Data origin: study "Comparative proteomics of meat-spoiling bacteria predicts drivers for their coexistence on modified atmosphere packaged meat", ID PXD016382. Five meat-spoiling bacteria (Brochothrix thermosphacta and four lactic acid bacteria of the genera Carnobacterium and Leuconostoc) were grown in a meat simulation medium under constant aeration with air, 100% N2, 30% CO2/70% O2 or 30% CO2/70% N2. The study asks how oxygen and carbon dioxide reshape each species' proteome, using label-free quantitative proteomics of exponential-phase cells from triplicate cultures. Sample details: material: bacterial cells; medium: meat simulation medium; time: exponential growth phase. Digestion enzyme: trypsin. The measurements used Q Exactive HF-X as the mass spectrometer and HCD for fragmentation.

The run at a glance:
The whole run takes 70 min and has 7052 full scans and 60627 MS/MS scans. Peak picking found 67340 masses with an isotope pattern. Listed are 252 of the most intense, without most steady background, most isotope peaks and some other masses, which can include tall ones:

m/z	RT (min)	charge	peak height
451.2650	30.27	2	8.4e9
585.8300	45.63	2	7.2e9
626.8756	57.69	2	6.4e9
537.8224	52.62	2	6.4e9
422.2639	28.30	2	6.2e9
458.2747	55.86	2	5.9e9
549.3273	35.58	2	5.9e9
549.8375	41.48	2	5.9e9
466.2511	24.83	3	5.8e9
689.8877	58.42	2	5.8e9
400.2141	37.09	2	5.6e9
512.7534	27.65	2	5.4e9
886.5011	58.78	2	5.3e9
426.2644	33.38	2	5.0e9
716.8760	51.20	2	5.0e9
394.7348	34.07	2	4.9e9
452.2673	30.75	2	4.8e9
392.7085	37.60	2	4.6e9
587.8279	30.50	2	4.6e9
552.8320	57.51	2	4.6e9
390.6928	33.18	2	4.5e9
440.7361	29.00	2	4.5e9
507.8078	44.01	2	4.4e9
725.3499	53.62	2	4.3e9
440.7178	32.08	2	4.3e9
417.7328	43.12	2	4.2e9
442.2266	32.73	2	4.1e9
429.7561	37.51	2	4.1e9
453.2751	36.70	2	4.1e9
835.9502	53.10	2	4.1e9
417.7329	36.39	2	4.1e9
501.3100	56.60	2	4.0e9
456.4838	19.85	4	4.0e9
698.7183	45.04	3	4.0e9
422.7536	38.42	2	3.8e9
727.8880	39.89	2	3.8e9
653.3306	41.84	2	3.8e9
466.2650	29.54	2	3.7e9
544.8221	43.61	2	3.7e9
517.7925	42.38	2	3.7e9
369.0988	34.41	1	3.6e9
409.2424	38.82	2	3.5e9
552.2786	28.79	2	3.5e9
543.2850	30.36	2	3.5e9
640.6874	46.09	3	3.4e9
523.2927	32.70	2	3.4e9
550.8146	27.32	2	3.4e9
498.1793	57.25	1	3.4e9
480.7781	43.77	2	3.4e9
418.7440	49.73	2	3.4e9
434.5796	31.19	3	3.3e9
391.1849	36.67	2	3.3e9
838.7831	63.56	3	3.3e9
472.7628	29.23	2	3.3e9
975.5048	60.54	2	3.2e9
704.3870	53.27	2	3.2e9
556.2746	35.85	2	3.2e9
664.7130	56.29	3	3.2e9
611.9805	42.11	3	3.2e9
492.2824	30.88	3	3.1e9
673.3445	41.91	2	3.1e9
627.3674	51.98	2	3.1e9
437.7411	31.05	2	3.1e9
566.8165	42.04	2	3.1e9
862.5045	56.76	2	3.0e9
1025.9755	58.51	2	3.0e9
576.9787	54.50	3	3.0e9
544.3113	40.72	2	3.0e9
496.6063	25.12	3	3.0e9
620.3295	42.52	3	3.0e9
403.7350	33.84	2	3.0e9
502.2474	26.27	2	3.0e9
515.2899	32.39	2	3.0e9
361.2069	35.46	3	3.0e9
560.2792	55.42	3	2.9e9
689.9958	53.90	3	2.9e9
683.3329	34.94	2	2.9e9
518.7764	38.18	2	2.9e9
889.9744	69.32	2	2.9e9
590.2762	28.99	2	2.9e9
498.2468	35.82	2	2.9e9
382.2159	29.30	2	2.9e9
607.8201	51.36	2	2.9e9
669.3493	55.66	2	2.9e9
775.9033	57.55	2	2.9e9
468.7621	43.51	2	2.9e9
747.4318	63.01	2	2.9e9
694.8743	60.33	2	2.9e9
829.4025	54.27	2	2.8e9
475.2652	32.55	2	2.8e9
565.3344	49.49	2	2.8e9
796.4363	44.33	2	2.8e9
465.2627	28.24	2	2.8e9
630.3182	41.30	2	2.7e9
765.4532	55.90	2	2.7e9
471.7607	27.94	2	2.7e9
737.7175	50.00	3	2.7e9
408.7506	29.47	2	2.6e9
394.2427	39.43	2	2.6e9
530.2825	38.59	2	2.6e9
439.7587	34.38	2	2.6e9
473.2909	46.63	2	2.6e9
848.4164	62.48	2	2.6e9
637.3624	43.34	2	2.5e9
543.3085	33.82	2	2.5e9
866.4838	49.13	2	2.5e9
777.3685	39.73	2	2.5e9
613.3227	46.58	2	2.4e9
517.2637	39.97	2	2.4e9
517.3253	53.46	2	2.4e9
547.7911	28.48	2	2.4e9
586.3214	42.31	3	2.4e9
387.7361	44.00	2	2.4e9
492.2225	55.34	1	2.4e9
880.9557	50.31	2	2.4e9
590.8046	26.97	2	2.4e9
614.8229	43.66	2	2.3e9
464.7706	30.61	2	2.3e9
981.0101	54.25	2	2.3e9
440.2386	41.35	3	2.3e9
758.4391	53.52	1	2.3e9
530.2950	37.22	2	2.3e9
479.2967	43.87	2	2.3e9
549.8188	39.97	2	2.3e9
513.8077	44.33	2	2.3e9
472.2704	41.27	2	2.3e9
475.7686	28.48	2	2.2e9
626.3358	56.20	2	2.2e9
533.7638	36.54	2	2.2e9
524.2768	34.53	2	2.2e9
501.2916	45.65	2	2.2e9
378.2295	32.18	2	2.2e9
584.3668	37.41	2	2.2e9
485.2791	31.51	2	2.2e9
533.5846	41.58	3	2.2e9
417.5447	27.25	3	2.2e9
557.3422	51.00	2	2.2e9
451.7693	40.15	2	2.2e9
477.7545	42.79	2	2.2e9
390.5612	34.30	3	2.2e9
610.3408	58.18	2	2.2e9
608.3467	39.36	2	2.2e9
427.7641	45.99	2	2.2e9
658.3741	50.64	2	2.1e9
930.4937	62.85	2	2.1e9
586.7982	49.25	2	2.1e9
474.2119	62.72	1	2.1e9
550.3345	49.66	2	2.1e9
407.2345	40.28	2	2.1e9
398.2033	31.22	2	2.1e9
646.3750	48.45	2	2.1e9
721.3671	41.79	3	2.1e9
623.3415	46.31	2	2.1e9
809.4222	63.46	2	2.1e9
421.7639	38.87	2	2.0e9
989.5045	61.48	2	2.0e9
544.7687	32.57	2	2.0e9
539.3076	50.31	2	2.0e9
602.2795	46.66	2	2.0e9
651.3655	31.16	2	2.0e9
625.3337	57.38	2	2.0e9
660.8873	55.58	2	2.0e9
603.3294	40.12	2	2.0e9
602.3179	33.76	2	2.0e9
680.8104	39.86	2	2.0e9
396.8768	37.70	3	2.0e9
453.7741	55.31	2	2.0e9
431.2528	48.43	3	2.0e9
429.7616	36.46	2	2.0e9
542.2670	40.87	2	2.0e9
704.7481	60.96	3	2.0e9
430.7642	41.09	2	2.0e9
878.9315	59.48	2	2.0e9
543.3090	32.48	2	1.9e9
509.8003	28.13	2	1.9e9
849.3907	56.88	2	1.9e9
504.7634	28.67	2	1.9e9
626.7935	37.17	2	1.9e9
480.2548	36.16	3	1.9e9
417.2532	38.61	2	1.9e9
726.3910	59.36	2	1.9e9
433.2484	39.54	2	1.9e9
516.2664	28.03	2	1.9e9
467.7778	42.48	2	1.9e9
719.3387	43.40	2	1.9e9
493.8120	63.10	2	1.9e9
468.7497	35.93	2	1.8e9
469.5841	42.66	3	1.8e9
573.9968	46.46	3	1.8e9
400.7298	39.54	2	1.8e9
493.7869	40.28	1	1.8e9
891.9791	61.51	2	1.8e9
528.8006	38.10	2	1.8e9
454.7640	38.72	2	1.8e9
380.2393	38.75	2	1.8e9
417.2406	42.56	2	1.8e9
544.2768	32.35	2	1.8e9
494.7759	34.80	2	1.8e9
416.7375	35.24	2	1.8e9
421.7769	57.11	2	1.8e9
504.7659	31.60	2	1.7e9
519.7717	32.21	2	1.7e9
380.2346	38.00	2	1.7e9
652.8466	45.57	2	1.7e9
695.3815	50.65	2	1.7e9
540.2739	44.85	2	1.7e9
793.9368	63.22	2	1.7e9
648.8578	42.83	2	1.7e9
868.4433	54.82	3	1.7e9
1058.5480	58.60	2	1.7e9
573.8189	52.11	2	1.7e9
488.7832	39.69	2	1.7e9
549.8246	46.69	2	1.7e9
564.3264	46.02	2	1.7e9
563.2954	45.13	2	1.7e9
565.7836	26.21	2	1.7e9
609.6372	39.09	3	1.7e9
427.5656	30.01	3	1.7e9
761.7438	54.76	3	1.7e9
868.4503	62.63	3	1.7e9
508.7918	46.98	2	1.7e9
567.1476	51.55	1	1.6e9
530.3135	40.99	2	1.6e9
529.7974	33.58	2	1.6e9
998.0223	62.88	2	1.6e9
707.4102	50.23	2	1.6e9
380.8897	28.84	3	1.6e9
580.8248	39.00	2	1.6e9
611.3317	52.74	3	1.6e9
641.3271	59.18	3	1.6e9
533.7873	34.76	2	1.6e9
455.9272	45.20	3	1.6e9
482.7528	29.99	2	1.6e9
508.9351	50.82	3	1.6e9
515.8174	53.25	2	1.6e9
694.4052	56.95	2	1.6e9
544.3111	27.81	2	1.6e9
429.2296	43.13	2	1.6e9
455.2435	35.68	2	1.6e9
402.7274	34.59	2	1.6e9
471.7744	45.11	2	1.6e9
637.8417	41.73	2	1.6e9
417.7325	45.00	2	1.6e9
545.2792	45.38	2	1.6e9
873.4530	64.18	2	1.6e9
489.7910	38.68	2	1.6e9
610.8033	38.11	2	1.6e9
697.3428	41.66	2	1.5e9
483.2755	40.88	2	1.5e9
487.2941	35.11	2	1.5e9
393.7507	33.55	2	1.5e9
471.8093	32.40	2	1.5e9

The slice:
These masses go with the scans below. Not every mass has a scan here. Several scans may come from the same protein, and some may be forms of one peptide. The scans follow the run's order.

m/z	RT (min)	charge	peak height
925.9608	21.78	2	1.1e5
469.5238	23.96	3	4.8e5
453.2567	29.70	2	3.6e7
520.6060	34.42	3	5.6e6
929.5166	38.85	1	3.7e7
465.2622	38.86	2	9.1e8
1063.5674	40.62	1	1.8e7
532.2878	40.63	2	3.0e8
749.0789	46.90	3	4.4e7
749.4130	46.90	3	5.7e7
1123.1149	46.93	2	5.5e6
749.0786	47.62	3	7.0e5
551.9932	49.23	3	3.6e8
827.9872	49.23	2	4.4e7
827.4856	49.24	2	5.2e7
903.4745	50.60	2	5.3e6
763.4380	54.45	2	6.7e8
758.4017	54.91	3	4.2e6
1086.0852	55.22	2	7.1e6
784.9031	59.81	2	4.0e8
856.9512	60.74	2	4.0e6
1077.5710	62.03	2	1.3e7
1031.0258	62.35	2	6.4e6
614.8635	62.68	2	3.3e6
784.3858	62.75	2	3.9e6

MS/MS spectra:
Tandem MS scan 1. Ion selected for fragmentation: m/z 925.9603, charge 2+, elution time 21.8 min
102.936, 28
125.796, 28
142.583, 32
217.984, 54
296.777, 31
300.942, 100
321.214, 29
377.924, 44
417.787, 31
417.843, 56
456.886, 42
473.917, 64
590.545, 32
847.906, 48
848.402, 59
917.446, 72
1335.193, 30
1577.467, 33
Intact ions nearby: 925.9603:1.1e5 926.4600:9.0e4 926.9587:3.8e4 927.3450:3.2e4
First choice: unknown

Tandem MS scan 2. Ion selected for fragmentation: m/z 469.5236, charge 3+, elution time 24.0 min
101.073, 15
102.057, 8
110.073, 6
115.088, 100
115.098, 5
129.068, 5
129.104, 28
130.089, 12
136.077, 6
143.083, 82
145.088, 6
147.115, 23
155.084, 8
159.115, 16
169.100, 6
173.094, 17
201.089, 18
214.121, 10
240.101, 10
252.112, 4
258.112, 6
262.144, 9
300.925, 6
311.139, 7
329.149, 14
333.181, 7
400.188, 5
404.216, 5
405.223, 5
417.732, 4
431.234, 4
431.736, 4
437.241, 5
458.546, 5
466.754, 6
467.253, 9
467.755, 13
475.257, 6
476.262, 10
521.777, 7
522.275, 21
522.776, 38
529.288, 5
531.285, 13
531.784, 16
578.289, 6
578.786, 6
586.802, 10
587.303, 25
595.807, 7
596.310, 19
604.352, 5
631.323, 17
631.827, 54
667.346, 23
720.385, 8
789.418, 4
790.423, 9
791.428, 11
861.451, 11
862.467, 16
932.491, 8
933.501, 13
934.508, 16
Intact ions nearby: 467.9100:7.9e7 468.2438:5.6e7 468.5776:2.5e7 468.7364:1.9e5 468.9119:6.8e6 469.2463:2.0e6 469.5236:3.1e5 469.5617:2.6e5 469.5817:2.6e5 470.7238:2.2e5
First choice: none found

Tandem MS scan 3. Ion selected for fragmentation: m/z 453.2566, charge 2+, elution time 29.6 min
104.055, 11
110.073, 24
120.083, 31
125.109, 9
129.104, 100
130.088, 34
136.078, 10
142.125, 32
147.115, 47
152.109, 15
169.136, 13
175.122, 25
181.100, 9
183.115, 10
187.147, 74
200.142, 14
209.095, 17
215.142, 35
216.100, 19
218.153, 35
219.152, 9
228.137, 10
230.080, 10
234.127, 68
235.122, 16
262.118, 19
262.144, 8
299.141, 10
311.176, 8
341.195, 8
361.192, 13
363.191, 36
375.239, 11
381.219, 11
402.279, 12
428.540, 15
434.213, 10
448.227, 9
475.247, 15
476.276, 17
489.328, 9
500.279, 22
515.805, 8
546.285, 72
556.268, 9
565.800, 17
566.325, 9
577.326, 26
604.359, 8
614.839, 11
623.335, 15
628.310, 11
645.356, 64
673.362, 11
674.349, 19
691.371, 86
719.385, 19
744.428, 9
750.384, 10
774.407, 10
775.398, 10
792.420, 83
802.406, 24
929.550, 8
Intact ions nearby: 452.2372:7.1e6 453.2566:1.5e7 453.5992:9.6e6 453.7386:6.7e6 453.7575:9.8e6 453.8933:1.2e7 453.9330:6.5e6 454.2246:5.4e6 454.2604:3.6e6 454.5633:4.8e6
First choice: LTNTLTDK
Confidence: 99%
Protein: Alkaline shock response membrane anchor protein AmaP (amaP, A0AB35FZQ9)
Fragment assignments: 129.104 y1-H2O | 691.371 y6 | 792.420 y7 | 187.147 a2 | 147.115 y1 | 363.191 y3 | 215.142 b2 | 130.088 y1-NH3 | 577.326 y5 | 674.349 y6-NH3 | 476.276 y4 | 673.362 y6-H2O | 775.398 y7-NH3 | 774.407 y7-H2O | 262.144 y2 | 311.176 b3-H2O

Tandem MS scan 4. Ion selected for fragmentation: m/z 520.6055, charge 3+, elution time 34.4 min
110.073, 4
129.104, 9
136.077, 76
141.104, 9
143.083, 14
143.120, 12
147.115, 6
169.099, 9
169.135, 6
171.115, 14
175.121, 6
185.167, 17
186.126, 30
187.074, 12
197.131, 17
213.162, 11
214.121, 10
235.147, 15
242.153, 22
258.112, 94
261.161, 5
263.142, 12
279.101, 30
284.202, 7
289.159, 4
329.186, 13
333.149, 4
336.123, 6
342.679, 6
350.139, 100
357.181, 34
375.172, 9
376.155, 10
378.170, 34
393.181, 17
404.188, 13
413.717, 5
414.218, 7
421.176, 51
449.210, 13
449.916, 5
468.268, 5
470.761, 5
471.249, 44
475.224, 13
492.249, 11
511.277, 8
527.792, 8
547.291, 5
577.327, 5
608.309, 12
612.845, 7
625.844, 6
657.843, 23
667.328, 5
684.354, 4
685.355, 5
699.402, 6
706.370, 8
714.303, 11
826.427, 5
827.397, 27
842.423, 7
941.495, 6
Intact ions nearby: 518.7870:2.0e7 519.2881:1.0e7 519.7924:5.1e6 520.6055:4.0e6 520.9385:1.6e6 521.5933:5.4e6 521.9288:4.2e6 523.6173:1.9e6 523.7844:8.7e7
First choice: DGYAVIVN[+0.9840]GRTEHK
Confidence: 45%
Alternative assignments: something else - 55%
Protein: Glucose 1-dehydrogenase (KII88_06810, A0AB35FZU6), if the peptide is right
Fragment assignments: 136.077 imm Y | 471.249 y8++ | 129.104 y1-H2O | 527.792 y9++ | 842.423 y7 | 612.845 y11++ | 336.123 b3 | 941.495 y8 | 147.115 y1 | 577.327 y10++ | 110.073 imm H

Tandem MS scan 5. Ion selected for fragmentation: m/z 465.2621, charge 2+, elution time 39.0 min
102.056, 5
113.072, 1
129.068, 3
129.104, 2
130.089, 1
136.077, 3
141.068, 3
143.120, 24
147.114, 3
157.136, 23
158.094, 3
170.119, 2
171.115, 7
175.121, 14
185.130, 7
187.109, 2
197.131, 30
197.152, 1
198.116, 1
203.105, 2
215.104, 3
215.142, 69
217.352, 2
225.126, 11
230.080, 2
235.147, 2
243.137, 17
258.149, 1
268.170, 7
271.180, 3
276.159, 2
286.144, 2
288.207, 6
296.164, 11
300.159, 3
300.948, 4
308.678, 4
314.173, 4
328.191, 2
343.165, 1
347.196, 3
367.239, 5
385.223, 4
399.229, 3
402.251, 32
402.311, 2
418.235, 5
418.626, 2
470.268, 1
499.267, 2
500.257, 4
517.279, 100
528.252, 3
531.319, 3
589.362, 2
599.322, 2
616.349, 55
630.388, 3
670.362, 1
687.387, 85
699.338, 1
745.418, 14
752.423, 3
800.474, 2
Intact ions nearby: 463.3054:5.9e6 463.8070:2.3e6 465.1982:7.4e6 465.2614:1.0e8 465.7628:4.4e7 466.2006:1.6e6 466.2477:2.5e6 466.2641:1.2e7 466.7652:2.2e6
First choice: ELAVDNIR
Confidence: 99%
Protein: Glucose 1-dehydrogenase (KII88_06810, A0AB35FZU6)
Fragment assignments: 517.279 y4 | 687.387 y6 | 215.142 a2 | 616.349 y5 | 402.251 y3 | 143.120 internal-AV-CO | 243.137 b2 | 175.121 y1 | 225.126 b2-H2O | 296.164 b3-H2O | 171.115 internal-AV | 288.207 y2 | 102.056 a1 | 500.257 y4-NH3 | 314.173 b3 | 308.678 y5++ | 385.223 y3-NH3 | 215.104 internal-VD | 158.094 y1-NH3 | 271.180 y2-NH3 | 800.474 y7 | 187.109 internal-VD-CO | 230.080 internal-DN | 286.144 internal-AVD | 499.267 y4-H2O | 599.322 y5-NH3 | 343.165 internal-DNI | 670.362 y6-NH3
Another precursor seems to contribute: AIDVIAAEK, charge 2, m/z 465.28; its peaks: 147.114 y1 | 185.130 b2 | 276.159 y2 | 300.159 b3 | 347.196 y3 | 399.229 b4 | 418.235 y4 | 531.319 y5 | 630.388 y6 | 745.418 y7

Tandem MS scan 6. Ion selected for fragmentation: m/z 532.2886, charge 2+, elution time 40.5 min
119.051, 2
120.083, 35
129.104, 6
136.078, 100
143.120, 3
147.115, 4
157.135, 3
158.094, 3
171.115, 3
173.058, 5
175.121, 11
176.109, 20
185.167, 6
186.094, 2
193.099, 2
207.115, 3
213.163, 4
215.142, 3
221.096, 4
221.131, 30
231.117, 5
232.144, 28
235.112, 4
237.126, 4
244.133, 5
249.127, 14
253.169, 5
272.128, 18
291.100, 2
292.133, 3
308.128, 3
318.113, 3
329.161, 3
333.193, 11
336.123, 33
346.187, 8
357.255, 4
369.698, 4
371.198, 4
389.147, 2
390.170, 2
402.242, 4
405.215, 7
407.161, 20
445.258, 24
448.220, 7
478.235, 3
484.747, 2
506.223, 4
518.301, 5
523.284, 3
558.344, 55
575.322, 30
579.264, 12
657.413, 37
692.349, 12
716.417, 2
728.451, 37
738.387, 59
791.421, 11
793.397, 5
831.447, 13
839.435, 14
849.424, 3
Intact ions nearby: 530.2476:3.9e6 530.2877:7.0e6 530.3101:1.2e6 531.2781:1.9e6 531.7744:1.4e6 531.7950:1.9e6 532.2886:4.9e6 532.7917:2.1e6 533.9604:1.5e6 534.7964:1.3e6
First choice: DGYAVIVNGR
Confidence: 99%
Protein: Glucose 1-dehydrogenase (KII88_06810, A0AB35FZU6)
Fragment assignments: 136.078 imm Y | 558.344 y5 | 657.413 y6 | 728.451 y7 | 336.123 b3 | 232.144 y2 | 445.258 y4 | 407.161 b4 | 175.121 y1 | 346.187 y3 | 185.167 internal-VI-CO | 173.058 b2 | 235.112 internal-YA | 221.096 internal-GY | 213.163 internal-VI | 308.128 a3 | 329.161 y3-NH3 | 158.094 y1-NH3 | 143.120 internal-AV-CO | 318.113 b3-H2O | 207.115 internal-YA-CO | 292.133 internal-GYA | 523.284 precursor-H2O++ | 171.115 internal-AV | 193.099 internal-GY-CO | 389.147 b4-H2O

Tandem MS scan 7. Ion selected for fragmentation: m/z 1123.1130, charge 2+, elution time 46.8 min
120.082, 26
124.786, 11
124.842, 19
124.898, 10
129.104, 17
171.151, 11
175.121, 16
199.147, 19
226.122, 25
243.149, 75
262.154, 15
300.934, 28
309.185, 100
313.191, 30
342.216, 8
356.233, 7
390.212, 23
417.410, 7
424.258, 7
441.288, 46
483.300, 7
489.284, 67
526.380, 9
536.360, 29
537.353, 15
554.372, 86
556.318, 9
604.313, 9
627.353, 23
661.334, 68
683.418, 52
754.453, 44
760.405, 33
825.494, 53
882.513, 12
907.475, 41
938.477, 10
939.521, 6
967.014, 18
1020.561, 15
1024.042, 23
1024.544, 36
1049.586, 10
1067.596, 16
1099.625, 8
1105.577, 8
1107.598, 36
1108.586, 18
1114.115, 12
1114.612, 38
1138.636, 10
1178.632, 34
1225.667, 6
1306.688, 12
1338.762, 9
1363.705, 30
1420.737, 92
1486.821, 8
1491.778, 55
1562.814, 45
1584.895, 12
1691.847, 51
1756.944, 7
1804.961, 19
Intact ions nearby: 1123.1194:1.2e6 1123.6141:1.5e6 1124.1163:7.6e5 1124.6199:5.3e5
First choice: VVNKIEAAGGQASLFVGDVQSR
Confidence: 99%
Protein: Glucose 1-dehydrogenase (KII88_06810, A0AB35FZU6)
Fragment assignments: 1420.737 y14 | 554.372 b5 | 243.149 internal-NK | 661.334 y6 | 489.284 y4 | 1491.778 y15 | 825.494 b8 | 683.418 b6 | 1691.847 y17 | 441.288 b4 | 1562.814 y16 | 754.453 b7 | 907.475 y8 | 1107.598 y10 | 1024.544 y20++ M+1 | 1178.632 y11 | 760.405 y7 | 313.191 b3 | 1363.705 y13 | 536.360 b5-H2O | 120.082 imm F | 390.212 y3 | 1024.042 y20++ | 199.147 b2 | 967.014 y19++ | 175.121 y1 | 1067.596 b11 | 262.154 y2 | 1020.561 y9 | 1584.895 b16 | 1306.688 y12 | 882.513 b9 | 1114.115 precursor-H2O++ | 171.151 a2 | 1138.636 b12 | 1049.586 b11-H2O | 604.313 y5 | 526.380 a5 | 1338.762 b14 | 342.216 internal-VNK | 1756.944 b18 | 356.233 internal-NKI | 424.258 b4-NH3 | 1225.667 b13

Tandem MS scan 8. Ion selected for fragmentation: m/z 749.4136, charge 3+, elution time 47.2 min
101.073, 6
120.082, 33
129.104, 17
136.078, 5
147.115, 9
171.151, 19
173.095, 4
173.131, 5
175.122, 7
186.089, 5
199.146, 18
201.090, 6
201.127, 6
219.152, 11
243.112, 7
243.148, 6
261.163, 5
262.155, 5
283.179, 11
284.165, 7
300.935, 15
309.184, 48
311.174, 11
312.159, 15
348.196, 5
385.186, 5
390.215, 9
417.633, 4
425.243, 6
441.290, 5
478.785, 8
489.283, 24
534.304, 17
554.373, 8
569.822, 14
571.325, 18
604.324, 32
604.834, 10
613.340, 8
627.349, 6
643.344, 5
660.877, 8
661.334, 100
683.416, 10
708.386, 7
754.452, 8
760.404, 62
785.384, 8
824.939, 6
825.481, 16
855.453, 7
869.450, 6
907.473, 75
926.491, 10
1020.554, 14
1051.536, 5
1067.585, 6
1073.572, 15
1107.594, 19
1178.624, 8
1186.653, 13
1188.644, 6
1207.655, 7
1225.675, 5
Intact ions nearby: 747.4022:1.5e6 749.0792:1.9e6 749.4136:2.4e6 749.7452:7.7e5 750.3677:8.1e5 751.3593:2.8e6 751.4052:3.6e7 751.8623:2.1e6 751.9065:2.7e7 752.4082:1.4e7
First choice: VVNKIEAAGGQASLFVGDVQSR selected as M+1
Confidence: 90%
Protein: Glucose 1-dehydrogenase (KII88_06810, A0AB35FZU6)
Fragment assignments: 661.334 y6 | 907.473 y8 | 760.404 y7 | 120.082 imm F | 604.324 b13-H2O++ | 489.283 y4 | 171.151 a2 | 1107.594 y10 | 199.146 b2 | 534.304 b11++ | 825.481 b8 | 1073.572 y21++ | 1020.554 y9 | 569.822 b12++ | 604.834 b13-NH3++ | 683.416 b6 | 390.215 y3 | 1178.624 y11 | 613.340 b13++ | 754.452 b7 | 660.877 b14-H2O++ | 554.373 b5 | 175.122 y1 | 1207.655 b13-H2O | 243.112 internal-GGQ | 101.073 imm Q | 243.148 internal-NK | 201.127 internal-SL | 1067.585 b11 | 201.090 internal-EA | 186.089 internal-GQ | 262.155 y2 | 348.196 internal-SLF | 173.131 internal-SL-CO | 261.163 internal-LF | 1225.675 b13 | 441.290 b4 | 173.095 internal-EA-CO

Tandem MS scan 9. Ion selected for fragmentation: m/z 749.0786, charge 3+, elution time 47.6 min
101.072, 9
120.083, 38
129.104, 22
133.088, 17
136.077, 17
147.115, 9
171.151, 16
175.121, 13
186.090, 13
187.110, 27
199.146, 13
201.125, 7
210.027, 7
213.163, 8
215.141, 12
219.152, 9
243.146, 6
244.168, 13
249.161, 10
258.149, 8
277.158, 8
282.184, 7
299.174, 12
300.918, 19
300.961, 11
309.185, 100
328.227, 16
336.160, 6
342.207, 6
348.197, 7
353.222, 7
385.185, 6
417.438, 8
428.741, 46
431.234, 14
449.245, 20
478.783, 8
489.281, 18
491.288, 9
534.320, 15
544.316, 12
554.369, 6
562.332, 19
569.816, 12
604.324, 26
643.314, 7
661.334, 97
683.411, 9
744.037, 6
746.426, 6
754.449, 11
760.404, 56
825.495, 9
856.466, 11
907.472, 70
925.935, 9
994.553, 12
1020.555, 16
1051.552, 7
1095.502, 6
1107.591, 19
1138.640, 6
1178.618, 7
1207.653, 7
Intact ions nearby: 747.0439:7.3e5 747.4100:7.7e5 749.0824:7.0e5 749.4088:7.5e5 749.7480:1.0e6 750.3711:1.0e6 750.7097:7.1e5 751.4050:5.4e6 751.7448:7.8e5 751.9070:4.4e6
The same neutral mass as scan 7, in a different charge state. Shared peaks include that scan's y1, y4, y6, y7, y8, y9, y10 and y11.
First choice: VVNKIEAAGGQASLFVGDVQSR
Confidence: 99%
Protein: Glucose 1-dehydrogenase (KII88_06810, A0AB35FZU6)
Fragment assignments: 661.334 y6 | 907.472 y8 | 760.404 y7 | 120.083 imm F | 604.324 b13-H2O++ | 1107.591 y10 | 489.281 y4 | 171.151 a2 | 1020.555 y9 | 199.146 b2 | 186.090 internal-GQ | 175.121 y1 | 569.816 b12++ | 754.449 b7 | 683.411 b6 | 825.495 b8 | 101.072 imm Q | 643.314 y6-H2O | 1178.618 y11 | 201.125 internal-SL | 348.197 internal-SLF | 1207.653 b13-H2O | 342.207 b6++ | 554.369 b5 | 1138.640 b12 | 243.146 internal-NK

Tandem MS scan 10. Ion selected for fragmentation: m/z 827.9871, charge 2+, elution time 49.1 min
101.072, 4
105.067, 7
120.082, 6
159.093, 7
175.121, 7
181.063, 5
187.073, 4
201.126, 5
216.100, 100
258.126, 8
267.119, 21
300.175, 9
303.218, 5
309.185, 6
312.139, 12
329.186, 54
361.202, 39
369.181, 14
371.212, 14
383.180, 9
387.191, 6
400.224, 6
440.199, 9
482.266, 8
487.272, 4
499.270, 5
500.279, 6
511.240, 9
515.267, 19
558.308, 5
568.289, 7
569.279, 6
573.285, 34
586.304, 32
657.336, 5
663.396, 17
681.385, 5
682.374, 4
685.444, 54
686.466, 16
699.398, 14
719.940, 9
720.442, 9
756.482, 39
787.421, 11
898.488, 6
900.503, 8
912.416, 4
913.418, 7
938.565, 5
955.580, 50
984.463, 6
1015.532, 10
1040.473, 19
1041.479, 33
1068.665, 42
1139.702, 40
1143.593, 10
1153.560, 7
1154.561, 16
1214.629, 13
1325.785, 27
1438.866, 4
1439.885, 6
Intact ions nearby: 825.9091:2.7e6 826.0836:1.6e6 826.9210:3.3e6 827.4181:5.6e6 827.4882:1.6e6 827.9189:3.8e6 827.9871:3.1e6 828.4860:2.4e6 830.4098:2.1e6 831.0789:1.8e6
First choice: SQIWALQAAPTALRK selected as M+1
Confidence: 99%
Protein: Glucose 1-dehydrogenase (KII88_06810, A0AB35FZU6)
Fragment assignments: 216.100 b2 | 685.444 y6 | 329.186 b3 | 955.580 y9 | 1068.665 y10 | 1139.702 y11 | 756.482 y7 | 586.304 b5 | 1325.785 y12 | 515.267 b4 | 663.396 y12++ | 371.212 internal-IWA | 720.442 y13++ M+1 | 300.175 internal-IW | 719.940 y13++ | 258.126 internal-WA | 568.289 b5-H2O | 159.093 imm W | 898.488 b8 | 569.279 b5-NH3 | 681.385 b6-H2O | 499.270 internal-QIWA | 558.308 a5 | 303.218 y2 | 101.072 imm Q | 487.272 a4 | 1438.866 y13

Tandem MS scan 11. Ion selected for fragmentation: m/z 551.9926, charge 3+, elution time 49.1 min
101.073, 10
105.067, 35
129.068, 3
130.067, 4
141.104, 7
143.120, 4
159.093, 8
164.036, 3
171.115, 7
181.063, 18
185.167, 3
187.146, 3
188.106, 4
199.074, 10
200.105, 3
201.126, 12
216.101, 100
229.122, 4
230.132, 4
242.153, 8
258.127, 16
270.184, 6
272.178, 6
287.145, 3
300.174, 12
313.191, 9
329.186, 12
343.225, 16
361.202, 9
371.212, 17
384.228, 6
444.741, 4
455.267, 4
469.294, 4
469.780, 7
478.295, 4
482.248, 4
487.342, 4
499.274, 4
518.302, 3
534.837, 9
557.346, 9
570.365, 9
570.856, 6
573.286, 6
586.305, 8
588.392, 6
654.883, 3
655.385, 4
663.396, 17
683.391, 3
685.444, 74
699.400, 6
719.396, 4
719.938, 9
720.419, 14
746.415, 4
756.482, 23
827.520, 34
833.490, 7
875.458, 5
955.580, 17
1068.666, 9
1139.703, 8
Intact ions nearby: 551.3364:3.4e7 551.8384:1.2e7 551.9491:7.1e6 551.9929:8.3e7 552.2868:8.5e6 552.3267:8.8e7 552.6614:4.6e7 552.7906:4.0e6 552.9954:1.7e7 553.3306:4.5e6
First choice: SQIWALQAAPTALRK
Confidence: 99%
Protein: Glucose 1-dehydrogenase (KII88_06810, A0AB35FZU6)
Fragment assignments: 216.101 b2 | 685.444 y6 | 827.520 y8 | 756.482 y7 | 955.580 y9 | 371.212 internal-IWA | 663.396 y12++ | 258.127 internal-WA | 343.225 y6++ | 300.174 internal-IW | 329.186 b3 | 101.073 imm Q | 199.074 b2-NH3 | 534.837 y10++ | 719.938 y13++ | 1068.666 y10 | 313.191 internal-ALQ | 1139.703 y11 | 586.305 b5 | 242.153 internal-QI | 159.093 imm W | 469.780 y9-NH3++ | 588.392 y5 | 384.228 internal-ALQA | 272.178 internal-IW-CO | 487.342 y4 | 188.106 a2 | 478.295 y9++ | 499.274 internal-QIWA | 230.132 internal-WA-CO | 655.385 y12-NH3++ M+1 | 200.105 internal-QA | 654.883 y12-NH3++

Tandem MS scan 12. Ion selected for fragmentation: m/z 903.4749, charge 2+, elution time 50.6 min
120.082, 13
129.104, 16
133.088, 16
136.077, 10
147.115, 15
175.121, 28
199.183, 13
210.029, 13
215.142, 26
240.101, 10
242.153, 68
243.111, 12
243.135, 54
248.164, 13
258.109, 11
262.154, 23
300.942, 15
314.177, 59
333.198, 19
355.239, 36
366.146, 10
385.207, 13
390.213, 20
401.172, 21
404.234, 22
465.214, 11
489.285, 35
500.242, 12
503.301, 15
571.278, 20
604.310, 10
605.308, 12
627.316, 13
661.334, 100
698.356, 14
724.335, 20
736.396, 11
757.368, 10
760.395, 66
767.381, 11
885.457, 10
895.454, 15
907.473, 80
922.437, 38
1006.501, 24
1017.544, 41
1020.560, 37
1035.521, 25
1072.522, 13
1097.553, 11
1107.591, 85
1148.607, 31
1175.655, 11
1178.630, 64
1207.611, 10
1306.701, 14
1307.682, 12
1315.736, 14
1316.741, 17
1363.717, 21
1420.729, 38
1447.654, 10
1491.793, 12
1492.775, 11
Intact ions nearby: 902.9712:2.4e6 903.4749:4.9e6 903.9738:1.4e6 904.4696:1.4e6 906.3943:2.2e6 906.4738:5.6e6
First choice: IEAAGGQASLFVGDVQSR selected as M+1
Confidence: 90%
Protein: Glucose 1-dehydrogenase (KII88_06810, A0AB35FZU6)
Fragment assignments: 661.334 y6 | 1107.591 y10 | 907.473 y8 | 760.395 y7 | 1178.630 y11 | 314.177 b3 | 243.135 b2 | 1420.729 y14 | 1020.560 y9 | 489.285 y4 | 175.121 y1 | 215.142 a2 | 262.154 y2 | 1363.717 y13 | 390.213 y3 | 1306.701 y12 | 698.356 b8 | 385.207 b4 | 120.082 imm F | 627.316 b7 | 243.111 internal-GGQ | 767.381 b9-H2O | 604.310 y5

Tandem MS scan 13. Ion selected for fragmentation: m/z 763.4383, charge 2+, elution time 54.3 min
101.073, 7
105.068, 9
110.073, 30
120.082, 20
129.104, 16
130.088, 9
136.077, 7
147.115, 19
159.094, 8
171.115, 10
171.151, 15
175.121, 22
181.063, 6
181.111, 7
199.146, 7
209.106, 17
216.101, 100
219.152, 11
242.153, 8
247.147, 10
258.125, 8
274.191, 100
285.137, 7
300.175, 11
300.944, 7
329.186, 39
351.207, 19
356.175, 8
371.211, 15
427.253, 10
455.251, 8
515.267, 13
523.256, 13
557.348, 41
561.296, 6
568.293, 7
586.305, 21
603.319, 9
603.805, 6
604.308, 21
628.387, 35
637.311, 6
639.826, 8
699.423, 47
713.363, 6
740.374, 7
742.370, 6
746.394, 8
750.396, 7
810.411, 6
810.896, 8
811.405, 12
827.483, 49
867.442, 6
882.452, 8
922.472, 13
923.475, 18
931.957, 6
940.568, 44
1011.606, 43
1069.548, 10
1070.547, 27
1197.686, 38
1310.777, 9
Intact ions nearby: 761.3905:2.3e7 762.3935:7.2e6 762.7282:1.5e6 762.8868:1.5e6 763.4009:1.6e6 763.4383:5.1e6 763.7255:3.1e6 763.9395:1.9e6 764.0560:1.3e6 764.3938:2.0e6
Against scan 11, the neutral mass is about 128.09 Da lighter. The peaks in common include scan 11's b2, b3 and b5. Shifted by that mass: that scan's y6 to 557.348 (y5 here), y7 to 628.387 (y6 here), y8 to 699.423 (y7 here), y9 to 827.483 (y8 here), y10 to 940.568 (y9 here).
First choice: SQIWALQAAPTALR
Confidence: 99%
Protein: Glucose 1-dehydrogenase (KII88_06810, A0AB35FZU6)
Fragment assignments: 216.101 b2 | 827.483 y8 | 699.423 y7 | 940.568 y9 | 1011.606 y10 | 557.348 y5 | 329.186 b3 | 1197.686 y11 | 628.387 y6 | 175.121 y1 | 586.305 b5 | 371.211 internal-IWA | 515.267 b4 | 300.175 internal-IW | 1310.777 y12 | 242.153 internal-QI | 159.094 imm W | 258.125 internal-WA | 568.293 b5-H2O | 101.073 imm Q
Another precursor seems to contribute: AHASNVGIASNVSQAAAGFLM[+15.9949]EK, charge 3, m/z 763.73; its peaks: 147.115 y1 | 209.106 b2 | 637.311 b7 | 740.374 y6 | 750.396 b8 | 882.452 y8

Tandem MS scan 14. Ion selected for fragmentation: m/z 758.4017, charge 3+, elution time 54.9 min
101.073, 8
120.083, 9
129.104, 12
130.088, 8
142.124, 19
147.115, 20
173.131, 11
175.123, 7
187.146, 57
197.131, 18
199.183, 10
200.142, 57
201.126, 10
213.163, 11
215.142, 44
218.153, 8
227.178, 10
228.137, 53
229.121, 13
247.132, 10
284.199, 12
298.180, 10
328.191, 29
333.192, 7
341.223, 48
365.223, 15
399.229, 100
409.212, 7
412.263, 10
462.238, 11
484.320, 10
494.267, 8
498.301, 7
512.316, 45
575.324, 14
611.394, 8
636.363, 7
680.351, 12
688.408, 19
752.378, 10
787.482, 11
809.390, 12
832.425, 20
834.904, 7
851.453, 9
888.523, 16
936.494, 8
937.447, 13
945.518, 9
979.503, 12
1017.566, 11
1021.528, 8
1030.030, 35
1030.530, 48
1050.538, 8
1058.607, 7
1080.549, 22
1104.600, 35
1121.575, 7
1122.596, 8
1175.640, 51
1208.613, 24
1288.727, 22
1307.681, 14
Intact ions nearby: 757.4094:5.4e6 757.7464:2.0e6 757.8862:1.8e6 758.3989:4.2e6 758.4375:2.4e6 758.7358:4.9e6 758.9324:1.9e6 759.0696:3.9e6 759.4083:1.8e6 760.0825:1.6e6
First choice: ITTSGQQHLVSALQEWEFAK
Confidence: 99%
Protein: PadR family transcriptional regulator (KII88_04090, A0AB35FYT4)
Fragment assignments: 187.146 a2 | 200.142 y2-H2O | 1030.530 y18++ M+1 | 215.142 b2 | 1030.030 y18++ | 1208.613 y10 | 1080.549 y19++ | 147.115 y1 | 197.131 b2-H2O | 365.223 y3 | 1307.681 y11 | 937.447 y7 | 979.503 y17++ | 129.104 y1-H2O | 809.390 y6 | 680.351 y5 | 298.180 b3-H2O | 201.126 y2-NH3 | 120.083 imm F | 101.073 imm Q | 218.153 y2 | 1050.538 y8 | 130.088 y1-NH3 | 494.267 y4 | 1121.575 y9

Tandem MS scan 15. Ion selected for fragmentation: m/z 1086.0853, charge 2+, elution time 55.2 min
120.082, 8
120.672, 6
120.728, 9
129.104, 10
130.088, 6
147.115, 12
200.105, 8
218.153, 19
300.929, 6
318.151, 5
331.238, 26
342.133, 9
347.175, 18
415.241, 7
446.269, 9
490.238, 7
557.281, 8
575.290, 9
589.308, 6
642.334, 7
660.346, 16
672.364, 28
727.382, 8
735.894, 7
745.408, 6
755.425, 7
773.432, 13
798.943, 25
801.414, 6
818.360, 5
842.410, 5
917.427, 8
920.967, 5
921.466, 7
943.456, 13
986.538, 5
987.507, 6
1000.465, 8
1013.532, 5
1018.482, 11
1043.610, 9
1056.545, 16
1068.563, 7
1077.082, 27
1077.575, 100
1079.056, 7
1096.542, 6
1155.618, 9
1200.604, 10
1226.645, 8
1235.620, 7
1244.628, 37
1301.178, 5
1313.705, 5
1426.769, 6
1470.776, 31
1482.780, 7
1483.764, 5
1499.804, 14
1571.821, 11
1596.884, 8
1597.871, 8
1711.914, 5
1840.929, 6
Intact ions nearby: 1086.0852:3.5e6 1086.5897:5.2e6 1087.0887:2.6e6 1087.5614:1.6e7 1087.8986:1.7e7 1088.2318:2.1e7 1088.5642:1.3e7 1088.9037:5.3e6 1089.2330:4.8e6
First choice: QAFIDGILLGRGEEPEDIAK
Confidence: 99%
Protein: Glucose 1-dehydrogenase (KII88_06810, A0AB35FZU6)
Fragment assignments: 1077.575 precursor-NH3++ | 672.364 y6 | 1077.082 precursor-H2O++ | 331.238 y3 | 798.943 y15++ | 218.153 y2 | 347.175 b3 | 1499.804 b14 | 147.115 y1 | 129.104 y1-H2O | 1200.604 y11 | 575.290 b5 | 446.269 y4 | 342.133 internal-PED | 200.105 b2 | 557.281 b5-H2O | 120.082 imm F | 1596.884 y15 | 727.382 b7-H2O | 921.466 b17++ M+1 | 1482.780 b14-NH3 | 1426.769 y13 | 801.414 y7 | 130.088 y1-NH3 | 1840.929 b17 | 920.967 b17++ | 1013.532 y19-NH3++ | 1711.914 y16 | 986.538 y18++

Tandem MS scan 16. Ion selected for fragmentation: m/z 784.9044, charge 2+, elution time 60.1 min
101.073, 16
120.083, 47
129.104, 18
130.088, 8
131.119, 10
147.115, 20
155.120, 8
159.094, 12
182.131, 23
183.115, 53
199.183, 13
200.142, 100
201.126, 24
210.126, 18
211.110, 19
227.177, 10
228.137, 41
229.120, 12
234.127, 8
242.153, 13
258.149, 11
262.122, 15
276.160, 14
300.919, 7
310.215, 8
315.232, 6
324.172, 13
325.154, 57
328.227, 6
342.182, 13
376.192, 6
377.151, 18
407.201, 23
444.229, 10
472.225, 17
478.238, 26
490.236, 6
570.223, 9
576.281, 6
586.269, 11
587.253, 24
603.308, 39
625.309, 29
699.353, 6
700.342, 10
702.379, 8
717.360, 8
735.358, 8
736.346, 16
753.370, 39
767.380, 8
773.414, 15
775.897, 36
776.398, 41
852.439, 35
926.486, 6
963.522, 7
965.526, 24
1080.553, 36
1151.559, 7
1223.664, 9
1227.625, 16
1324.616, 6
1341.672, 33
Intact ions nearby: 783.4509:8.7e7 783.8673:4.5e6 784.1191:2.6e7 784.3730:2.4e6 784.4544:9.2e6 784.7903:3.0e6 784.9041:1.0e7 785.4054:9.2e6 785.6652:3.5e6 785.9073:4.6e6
First choice: QVNFDLVQFAMEK
Confidence: 99%
Protein: Glucose 1-dehydrogenase (KII88_06810, A0AB35FZU6)
Fragment assignments: 200.142 a2 | 325.154 b3-NH3 | 120.083 imm F | 228.137 b2 | 776.398 precursor-H2O++ M+1 | 753.370 y6 | 1080.553 y9 | 775.897 precursor-H2O++ | 852.439 y7 | 1341.672 y11 | 625.309 y5 | 478.238 y4 | 965.526 y8 | 201.126 internal-DL-CO | 587.253 b5-NH3 | 407.201 y3 | 147.115 y1 | 211.110 b2-NH3 | 210.126 b2-H2O | 377.151 internal-NFD | 129.104 y1-H2O | 472.225 b4-NH3 | 101.073 a1 | 1227.625 y10 | 736.346 y6-NH3 | 262.122 internal-NF | 276.160 y2 | 324.172 b3-H2O | 342.182 b3 | 229.120 internal-DL | 586.269 b5-H2O | 258.149 y2-H2O | 700.342 b6-NH3 | 234.127 internal-NF-CO | 130.088 y1-NH3 | 717.360 b6 | 735.358 y6-H2O | 699.353 b6-H2O | 490.236 internal-NFDL | 926.486 b8-H2O | 376.192 internal-FDL

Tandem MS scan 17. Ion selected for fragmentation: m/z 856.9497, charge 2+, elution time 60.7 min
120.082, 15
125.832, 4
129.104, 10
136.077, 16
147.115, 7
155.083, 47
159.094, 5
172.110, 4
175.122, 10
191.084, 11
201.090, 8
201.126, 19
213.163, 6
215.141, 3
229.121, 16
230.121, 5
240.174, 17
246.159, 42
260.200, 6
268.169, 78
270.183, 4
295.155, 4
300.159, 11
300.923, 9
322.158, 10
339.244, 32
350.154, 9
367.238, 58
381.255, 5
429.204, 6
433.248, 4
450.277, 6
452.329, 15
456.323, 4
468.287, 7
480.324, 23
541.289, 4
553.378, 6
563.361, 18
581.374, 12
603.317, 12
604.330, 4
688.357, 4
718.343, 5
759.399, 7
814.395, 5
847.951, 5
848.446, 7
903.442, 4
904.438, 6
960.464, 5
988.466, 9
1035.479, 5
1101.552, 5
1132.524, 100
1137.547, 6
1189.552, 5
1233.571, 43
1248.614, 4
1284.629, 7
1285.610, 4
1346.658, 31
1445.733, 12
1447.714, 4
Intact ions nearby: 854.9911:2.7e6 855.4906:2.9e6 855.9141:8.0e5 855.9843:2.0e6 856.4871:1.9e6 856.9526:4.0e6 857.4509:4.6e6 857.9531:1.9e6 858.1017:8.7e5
First choice: PGIVLTPMWDEIDAR
Confidence: 99%
Protein: Glucose 1-dehydrogenase (KII88_06810, A0AB35FZU6)
Fragment assignments: 1132.524 y9 | 268.169 b3 | 367.238 b4 | 155.083 b2 | 1233.571 y10 | 246.159 y2 | 339.244 a4 | 1346.658 y11 | 480.324 b5 | 201.126 internal-ID-CO | 563.361 b6-H2O | 240.174 a3 | 229.121 internal-ID | 452.329 a5 | 581.374 b6 | 1445.733 y12 | 603.317 y5 | 300.159 internal-IDA | 175.122 y1 | 848.446 precursor-H2O++ M+1 | 213.163 internal-IV | 553.378 a6 | 429.204 internal-EIDA | 847.951 precursor-H2O++ | 159.094 imm W | 718.343 y6 | 270.183 internal-GIV | 215.141 internal-LT

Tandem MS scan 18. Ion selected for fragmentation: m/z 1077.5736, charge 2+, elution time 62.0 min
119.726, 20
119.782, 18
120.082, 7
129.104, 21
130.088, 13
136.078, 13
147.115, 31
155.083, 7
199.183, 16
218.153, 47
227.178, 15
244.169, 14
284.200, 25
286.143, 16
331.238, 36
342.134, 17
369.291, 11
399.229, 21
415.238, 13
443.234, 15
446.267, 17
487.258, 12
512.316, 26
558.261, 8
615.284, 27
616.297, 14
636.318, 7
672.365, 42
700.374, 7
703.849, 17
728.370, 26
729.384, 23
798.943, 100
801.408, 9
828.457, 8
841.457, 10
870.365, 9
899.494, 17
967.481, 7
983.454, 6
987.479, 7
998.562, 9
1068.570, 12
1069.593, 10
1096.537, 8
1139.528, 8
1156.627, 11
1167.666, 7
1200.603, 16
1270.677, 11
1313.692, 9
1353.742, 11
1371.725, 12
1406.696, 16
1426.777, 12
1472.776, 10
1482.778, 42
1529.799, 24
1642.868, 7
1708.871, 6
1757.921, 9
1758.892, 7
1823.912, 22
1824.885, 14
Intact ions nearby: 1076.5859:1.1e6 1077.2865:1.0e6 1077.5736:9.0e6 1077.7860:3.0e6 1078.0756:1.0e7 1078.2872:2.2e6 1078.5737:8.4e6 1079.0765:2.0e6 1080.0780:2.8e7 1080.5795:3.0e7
Compared with scan 15, this peptide measures about 17.02 Da lighter. The peaks in common include that scan's y2, y3, y4, y6, y7, y11, y13 and y15++. Moved by the same mass: that scan's b5 to 558.261, b14 to 1482.778, b17 to 1823.912.
First choice: [-17.0265]-QAFIDGILLGRGEEPEDIAK
Confidence: 99%
Protein: Glucose 1-dehydrogenase (KII88_06810, A0AB35FZU6)
Fragment assignments: 798.943 y15++ | 218.153 y2 | 672.365 y6 | 1482.778 b14 | 331.238 y3 | 147.115 y1 | 615.284 b6 | 728.370 b7 | 1823.912 b17 | 129.104 y1-H2O | 399.229 internal-IDGI | 446.267 y4 | 342.134 internal-PED | 1200.603 y11 | 286.143 internal-IDG | 443.234 b4 | 130.088 y1-NH3 | 415.238 a4 | 1068.570 precursor-H2O++ | 1426.777 y13 | 1353.742 b13 | 841.457 b8 | 1313.692 y12 | 801.408 y7 | 558.261 b5 | 155.083 a2 | 700.374 a7 | 1167.666 b11 | 120.082 imm F | 987.479 y9 | 1708.871 b16
Another precursor seems to contribute: IIGIDLGTTNSAVAVLEGGEPK, charge 2, m/z 1077.60; its peaks: 227.178 b2 | 244.169 y2 | 284.200 b3 | 487.258 y5 | 512.316 b5 | 729.384 y7 | 828.457 y8 | 899.494 y9 | 998.562 b10 | 1270.677 y13 | 1371.725 y14 | 1472.776 y15 | 1529.799 y16 | 1757.921 y18

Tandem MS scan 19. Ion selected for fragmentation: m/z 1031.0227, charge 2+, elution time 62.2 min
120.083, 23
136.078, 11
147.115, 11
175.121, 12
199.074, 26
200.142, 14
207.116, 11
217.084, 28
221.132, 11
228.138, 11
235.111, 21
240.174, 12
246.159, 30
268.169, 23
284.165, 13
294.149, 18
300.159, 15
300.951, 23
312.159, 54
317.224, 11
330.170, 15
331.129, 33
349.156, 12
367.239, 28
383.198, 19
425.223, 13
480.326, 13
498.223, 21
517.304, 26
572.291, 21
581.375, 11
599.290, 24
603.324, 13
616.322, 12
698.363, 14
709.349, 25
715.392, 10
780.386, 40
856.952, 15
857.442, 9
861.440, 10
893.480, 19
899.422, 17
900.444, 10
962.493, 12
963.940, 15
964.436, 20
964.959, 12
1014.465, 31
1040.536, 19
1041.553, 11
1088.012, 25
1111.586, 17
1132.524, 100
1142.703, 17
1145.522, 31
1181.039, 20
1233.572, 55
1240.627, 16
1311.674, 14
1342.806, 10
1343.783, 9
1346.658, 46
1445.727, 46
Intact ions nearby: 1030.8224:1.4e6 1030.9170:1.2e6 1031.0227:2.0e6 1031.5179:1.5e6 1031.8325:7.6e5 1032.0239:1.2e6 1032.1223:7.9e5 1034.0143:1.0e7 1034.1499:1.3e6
Compared with scan 17, the neutral mass is about 348.15 Da heavier. Shared peaks include scan 17's y1, y2, y9, y10, y11 and y12. Moved by the same mass: that scan's b3 to 616.322 (b6 here), b4 to 715.392 (b7 here).
First choice: AYNPGIVLTPMWDEIDAR
Confidence: 90%
Protein: Glucose 1-dehydrogenase (KII88_06810, A0AB35FZU6)
Fragment assignments: 1132.524 y9 | 1233.572 y10 | 1445.727 y12 | 1346.658 y11 | 246.159 y2 | 367.239 internal-PGIV | 599.290 b6-NH3 | 268.169 internal-PGI | 235.111 b2 | 300.159 internal-IDA | 856.952 y15++ | 698.363 b7-NH3 | 480.326 internal-PGIVL | 349.156 b3 | 175.121 y1 | 616.322 b6 | 581.375 internal-PGIVLT | 136.078 imm Y | 207.116 a2 | 715.392 b7

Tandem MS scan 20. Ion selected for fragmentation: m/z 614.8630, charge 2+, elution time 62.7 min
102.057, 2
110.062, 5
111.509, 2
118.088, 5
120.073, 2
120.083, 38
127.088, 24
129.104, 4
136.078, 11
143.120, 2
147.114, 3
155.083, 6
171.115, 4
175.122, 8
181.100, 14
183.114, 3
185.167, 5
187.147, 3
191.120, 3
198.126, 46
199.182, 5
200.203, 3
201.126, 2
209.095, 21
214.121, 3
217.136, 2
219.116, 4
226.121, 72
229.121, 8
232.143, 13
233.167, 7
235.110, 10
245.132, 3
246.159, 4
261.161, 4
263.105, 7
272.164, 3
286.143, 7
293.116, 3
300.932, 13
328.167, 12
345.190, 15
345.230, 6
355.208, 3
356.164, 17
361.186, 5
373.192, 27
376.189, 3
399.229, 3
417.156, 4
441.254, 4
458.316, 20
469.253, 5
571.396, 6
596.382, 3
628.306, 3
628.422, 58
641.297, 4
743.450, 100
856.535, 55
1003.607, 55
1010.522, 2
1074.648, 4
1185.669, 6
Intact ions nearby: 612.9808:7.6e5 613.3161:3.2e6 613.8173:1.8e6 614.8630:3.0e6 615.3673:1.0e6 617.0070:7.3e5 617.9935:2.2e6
First choice: [+26.0157]-QAFIDGILLGR
Confidence: 80%
Alternative assignments: something else - 20%
Protein: Glucose 1-dehydrogenase (KII88_06810, A0AB35FZU6), if the peptide is right
Fragment assignments: 743.450 y7 | 226.121 b2 | 628.422 y6 | 1003.607 y9 | 856.535 y8 | 198.126 a2 | 120.083 imm F | 373.192 b3 | 127.088 a1 | 209.095 b2-NH3 | 458.316 y4 | 356.164 b3-NH3 | 232.143 y2 | 229.121 internal-ID | 175.122 y1 | 286.143 internal-IDG | 233.167 internal-FI-CO | 345.230 y3 | 571.396 y5 | 155.083 b1 | 469.253 b4-NH3 | 641.297 b6-NH3 | 219.116 internal-AF | 171.115 internal-GI | 1074.648 y10 | 261.161 internal-FI | 191.120 internal-AF-CO | 399.229 internal-IDGI | 376.189 internal-FID | 143.120 internal-GI-CO | 201.126 internal-ID-CO

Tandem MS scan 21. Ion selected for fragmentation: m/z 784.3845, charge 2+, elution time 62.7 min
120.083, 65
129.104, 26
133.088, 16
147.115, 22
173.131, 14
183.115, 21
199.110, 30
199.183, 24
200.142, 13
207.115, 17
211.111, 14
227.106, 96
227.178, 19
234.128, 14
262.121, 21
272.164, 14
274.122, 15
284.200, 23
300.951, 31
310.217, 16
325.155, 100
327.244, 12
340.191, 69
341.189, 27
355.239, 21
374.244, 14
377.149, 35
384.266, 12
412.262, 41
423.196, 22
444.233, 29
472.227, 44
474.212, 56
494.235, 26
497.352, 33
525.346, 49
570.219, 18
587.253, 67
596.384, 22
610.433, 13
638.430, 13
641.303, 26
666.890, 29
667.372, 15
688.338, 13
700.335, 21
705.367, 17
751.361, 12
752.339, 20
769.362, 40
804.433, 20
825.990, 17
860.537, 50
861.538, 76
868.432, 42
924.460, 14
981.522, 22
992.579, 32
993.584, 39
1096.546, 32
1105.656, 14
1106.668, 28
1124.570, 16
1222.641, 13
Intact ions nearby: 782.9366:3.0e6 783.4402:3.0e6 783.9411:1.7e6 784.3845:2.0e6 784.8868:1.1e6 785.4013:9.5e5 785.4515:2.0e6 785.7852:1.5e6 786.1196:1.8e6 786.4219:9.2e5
First choice: [-17.0265]-QVNFDLVQFAM[+15.9949]EK
Confidence: 99%
Protein: Glucose 1-dehydrogenase (KII88_06810, A0AB35FZU6)
Fragment assignments: 325.155 b3 | 587.253 b5 | 120.083 imm F | 472.227 b4 | 868.432 y7 | 769.362 y6 | 377.149 internal-NFD | 1096.546 y9 | 444.233 a4 | 129.104 y1-H2O | 641.303 y5 | 494.235 y4 | 147.115 y1 | 423.196 y3 | 981.522 y8 | 700.335 b6 | 183.115 a2 | 752.339 y6-NH3 | 804.433 y7-CH4SO | 570.219 b5-NH3 | 705.367 y6-CH4SO | 211.111 b2 | 751.361 y6-H2O

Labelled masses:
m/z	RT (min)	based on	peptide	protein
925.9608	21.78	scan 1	unknown	-
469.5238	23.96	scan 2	unknown	-
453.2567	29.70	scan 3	LTNTLTDK	amaP
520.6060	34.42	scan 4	DGYAVIVN[+0.9840]GRTEHK (only a guess)	Glucose 1-dehydrogenase (A0AB35FZU6), if the peptide is right
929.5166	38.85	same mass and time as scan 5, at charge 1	ELAVDNIR	Glucose 1-dehydrogenase (A0AB35FZU6)
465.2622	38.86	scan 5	ELAVDNIR	Glucose 1-dehydrogenase (A0AB35FZU6)
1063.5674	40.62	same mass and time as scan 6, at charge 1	DGYAVIVNGR	Glucose 1-dehydrogenase (A0AB35FZU6)
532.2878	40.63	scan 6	DGYAVIVNGR	Glucose 1-dehydrogenase (A0AB35FZU6)
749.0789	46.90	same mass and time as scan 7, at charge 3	VVNKIEAAGGQASLFVGDVQSR	Glucose 1-dehydrogenase (A0AB35FZU6)
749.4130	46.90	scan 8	VVNKIEAAGGQASLFVGDVQSR selected as M+1	Glucose 1-dehydrogenase (A0AB35FZU6)
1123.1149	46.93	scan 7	VVNKIEAAGGQASLFVGDVQSR	Glucose 1-dehydrogenase (A0AB35FZU6)
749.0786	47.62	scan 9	VVNKIEAAGGQASLFVGDVQSR	Glucose 1-dehydrogenase (A0AB35FZU6)
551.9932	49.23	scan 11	SQIWALQAAPTALRK	Glucose 1-dehydrogenase (A0AB35FZU6)
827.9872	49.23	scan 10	SQIWALQAAPTALRK selected as M+1	Glucose 1-dehydrogenase (A0AB35FZU6)
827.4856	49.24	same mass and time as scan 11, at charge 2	SQIWALQAAPTALRK	Glucose 1-dehydrogenase (A0AB35FZU6)
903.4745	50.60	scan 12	IEAAGGQASLFVGDVQSR selected as M+1	Glucose 1-dehydrogenase (A0AB35FZU6)
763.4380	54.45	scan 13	SQIWALQAAPTALR	Glucose 1-dehydrogenase (A0AB35FZU6)
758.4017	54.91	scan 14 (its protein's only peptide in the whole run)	ITTSGQQHLVSALQEWEFAK	PadR family transcriptional regulator (A0AB35FYT4) (rests on one peptide)
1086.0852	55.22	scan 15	QAFIDGILLGRGEEPEDIAK	Glucose 1-dehydrogenase (A0AB35FZU6)
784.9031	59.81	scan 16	QVNFDLVQFAMEK	Glucose 1-dehydrogenase (A0AB35FZU6)
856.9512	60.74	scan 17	PGIVLTPMWDEIDAR	Glucose 1-dehydrogenase (A0AB35FZU6)
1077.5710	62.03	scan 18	[-17.0265]-QAFIDGILLGRGEEPEDIAK	Glucose 1-dehydrogenase (A0AB35FZU6)
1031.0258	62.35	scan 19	AYNPGIVLTPMWDEIDAR	Glucose 1-dehydrogenase (A0AB35FZU6)
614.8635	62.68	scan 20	[+26.0157]-QAFIDGILLGR (uncertain)	Glucose 1-dehydrogenase (A0AB35FZU6), if the peptide is right
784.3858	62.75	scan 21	[-17.0265]-QVNFDLVQFAM[+15.9949]EK	Glucose 1-dehydrogenase (A0AB35FZU6)

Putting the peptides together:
- Scans 5, 6, 7, 8, 9, 10, 11, 12, 13, 15, 16, 17, 18, 19 and 21: 10 peptides of Glucose 1-dehydrogenase (KII88_06810, A0AB35FZU6). These scans cover residues 26-35, 43-77, 114-128, 171-178, 181-198 and 212-231 of its 258 residues. Scans 4 and 20 may belong here too.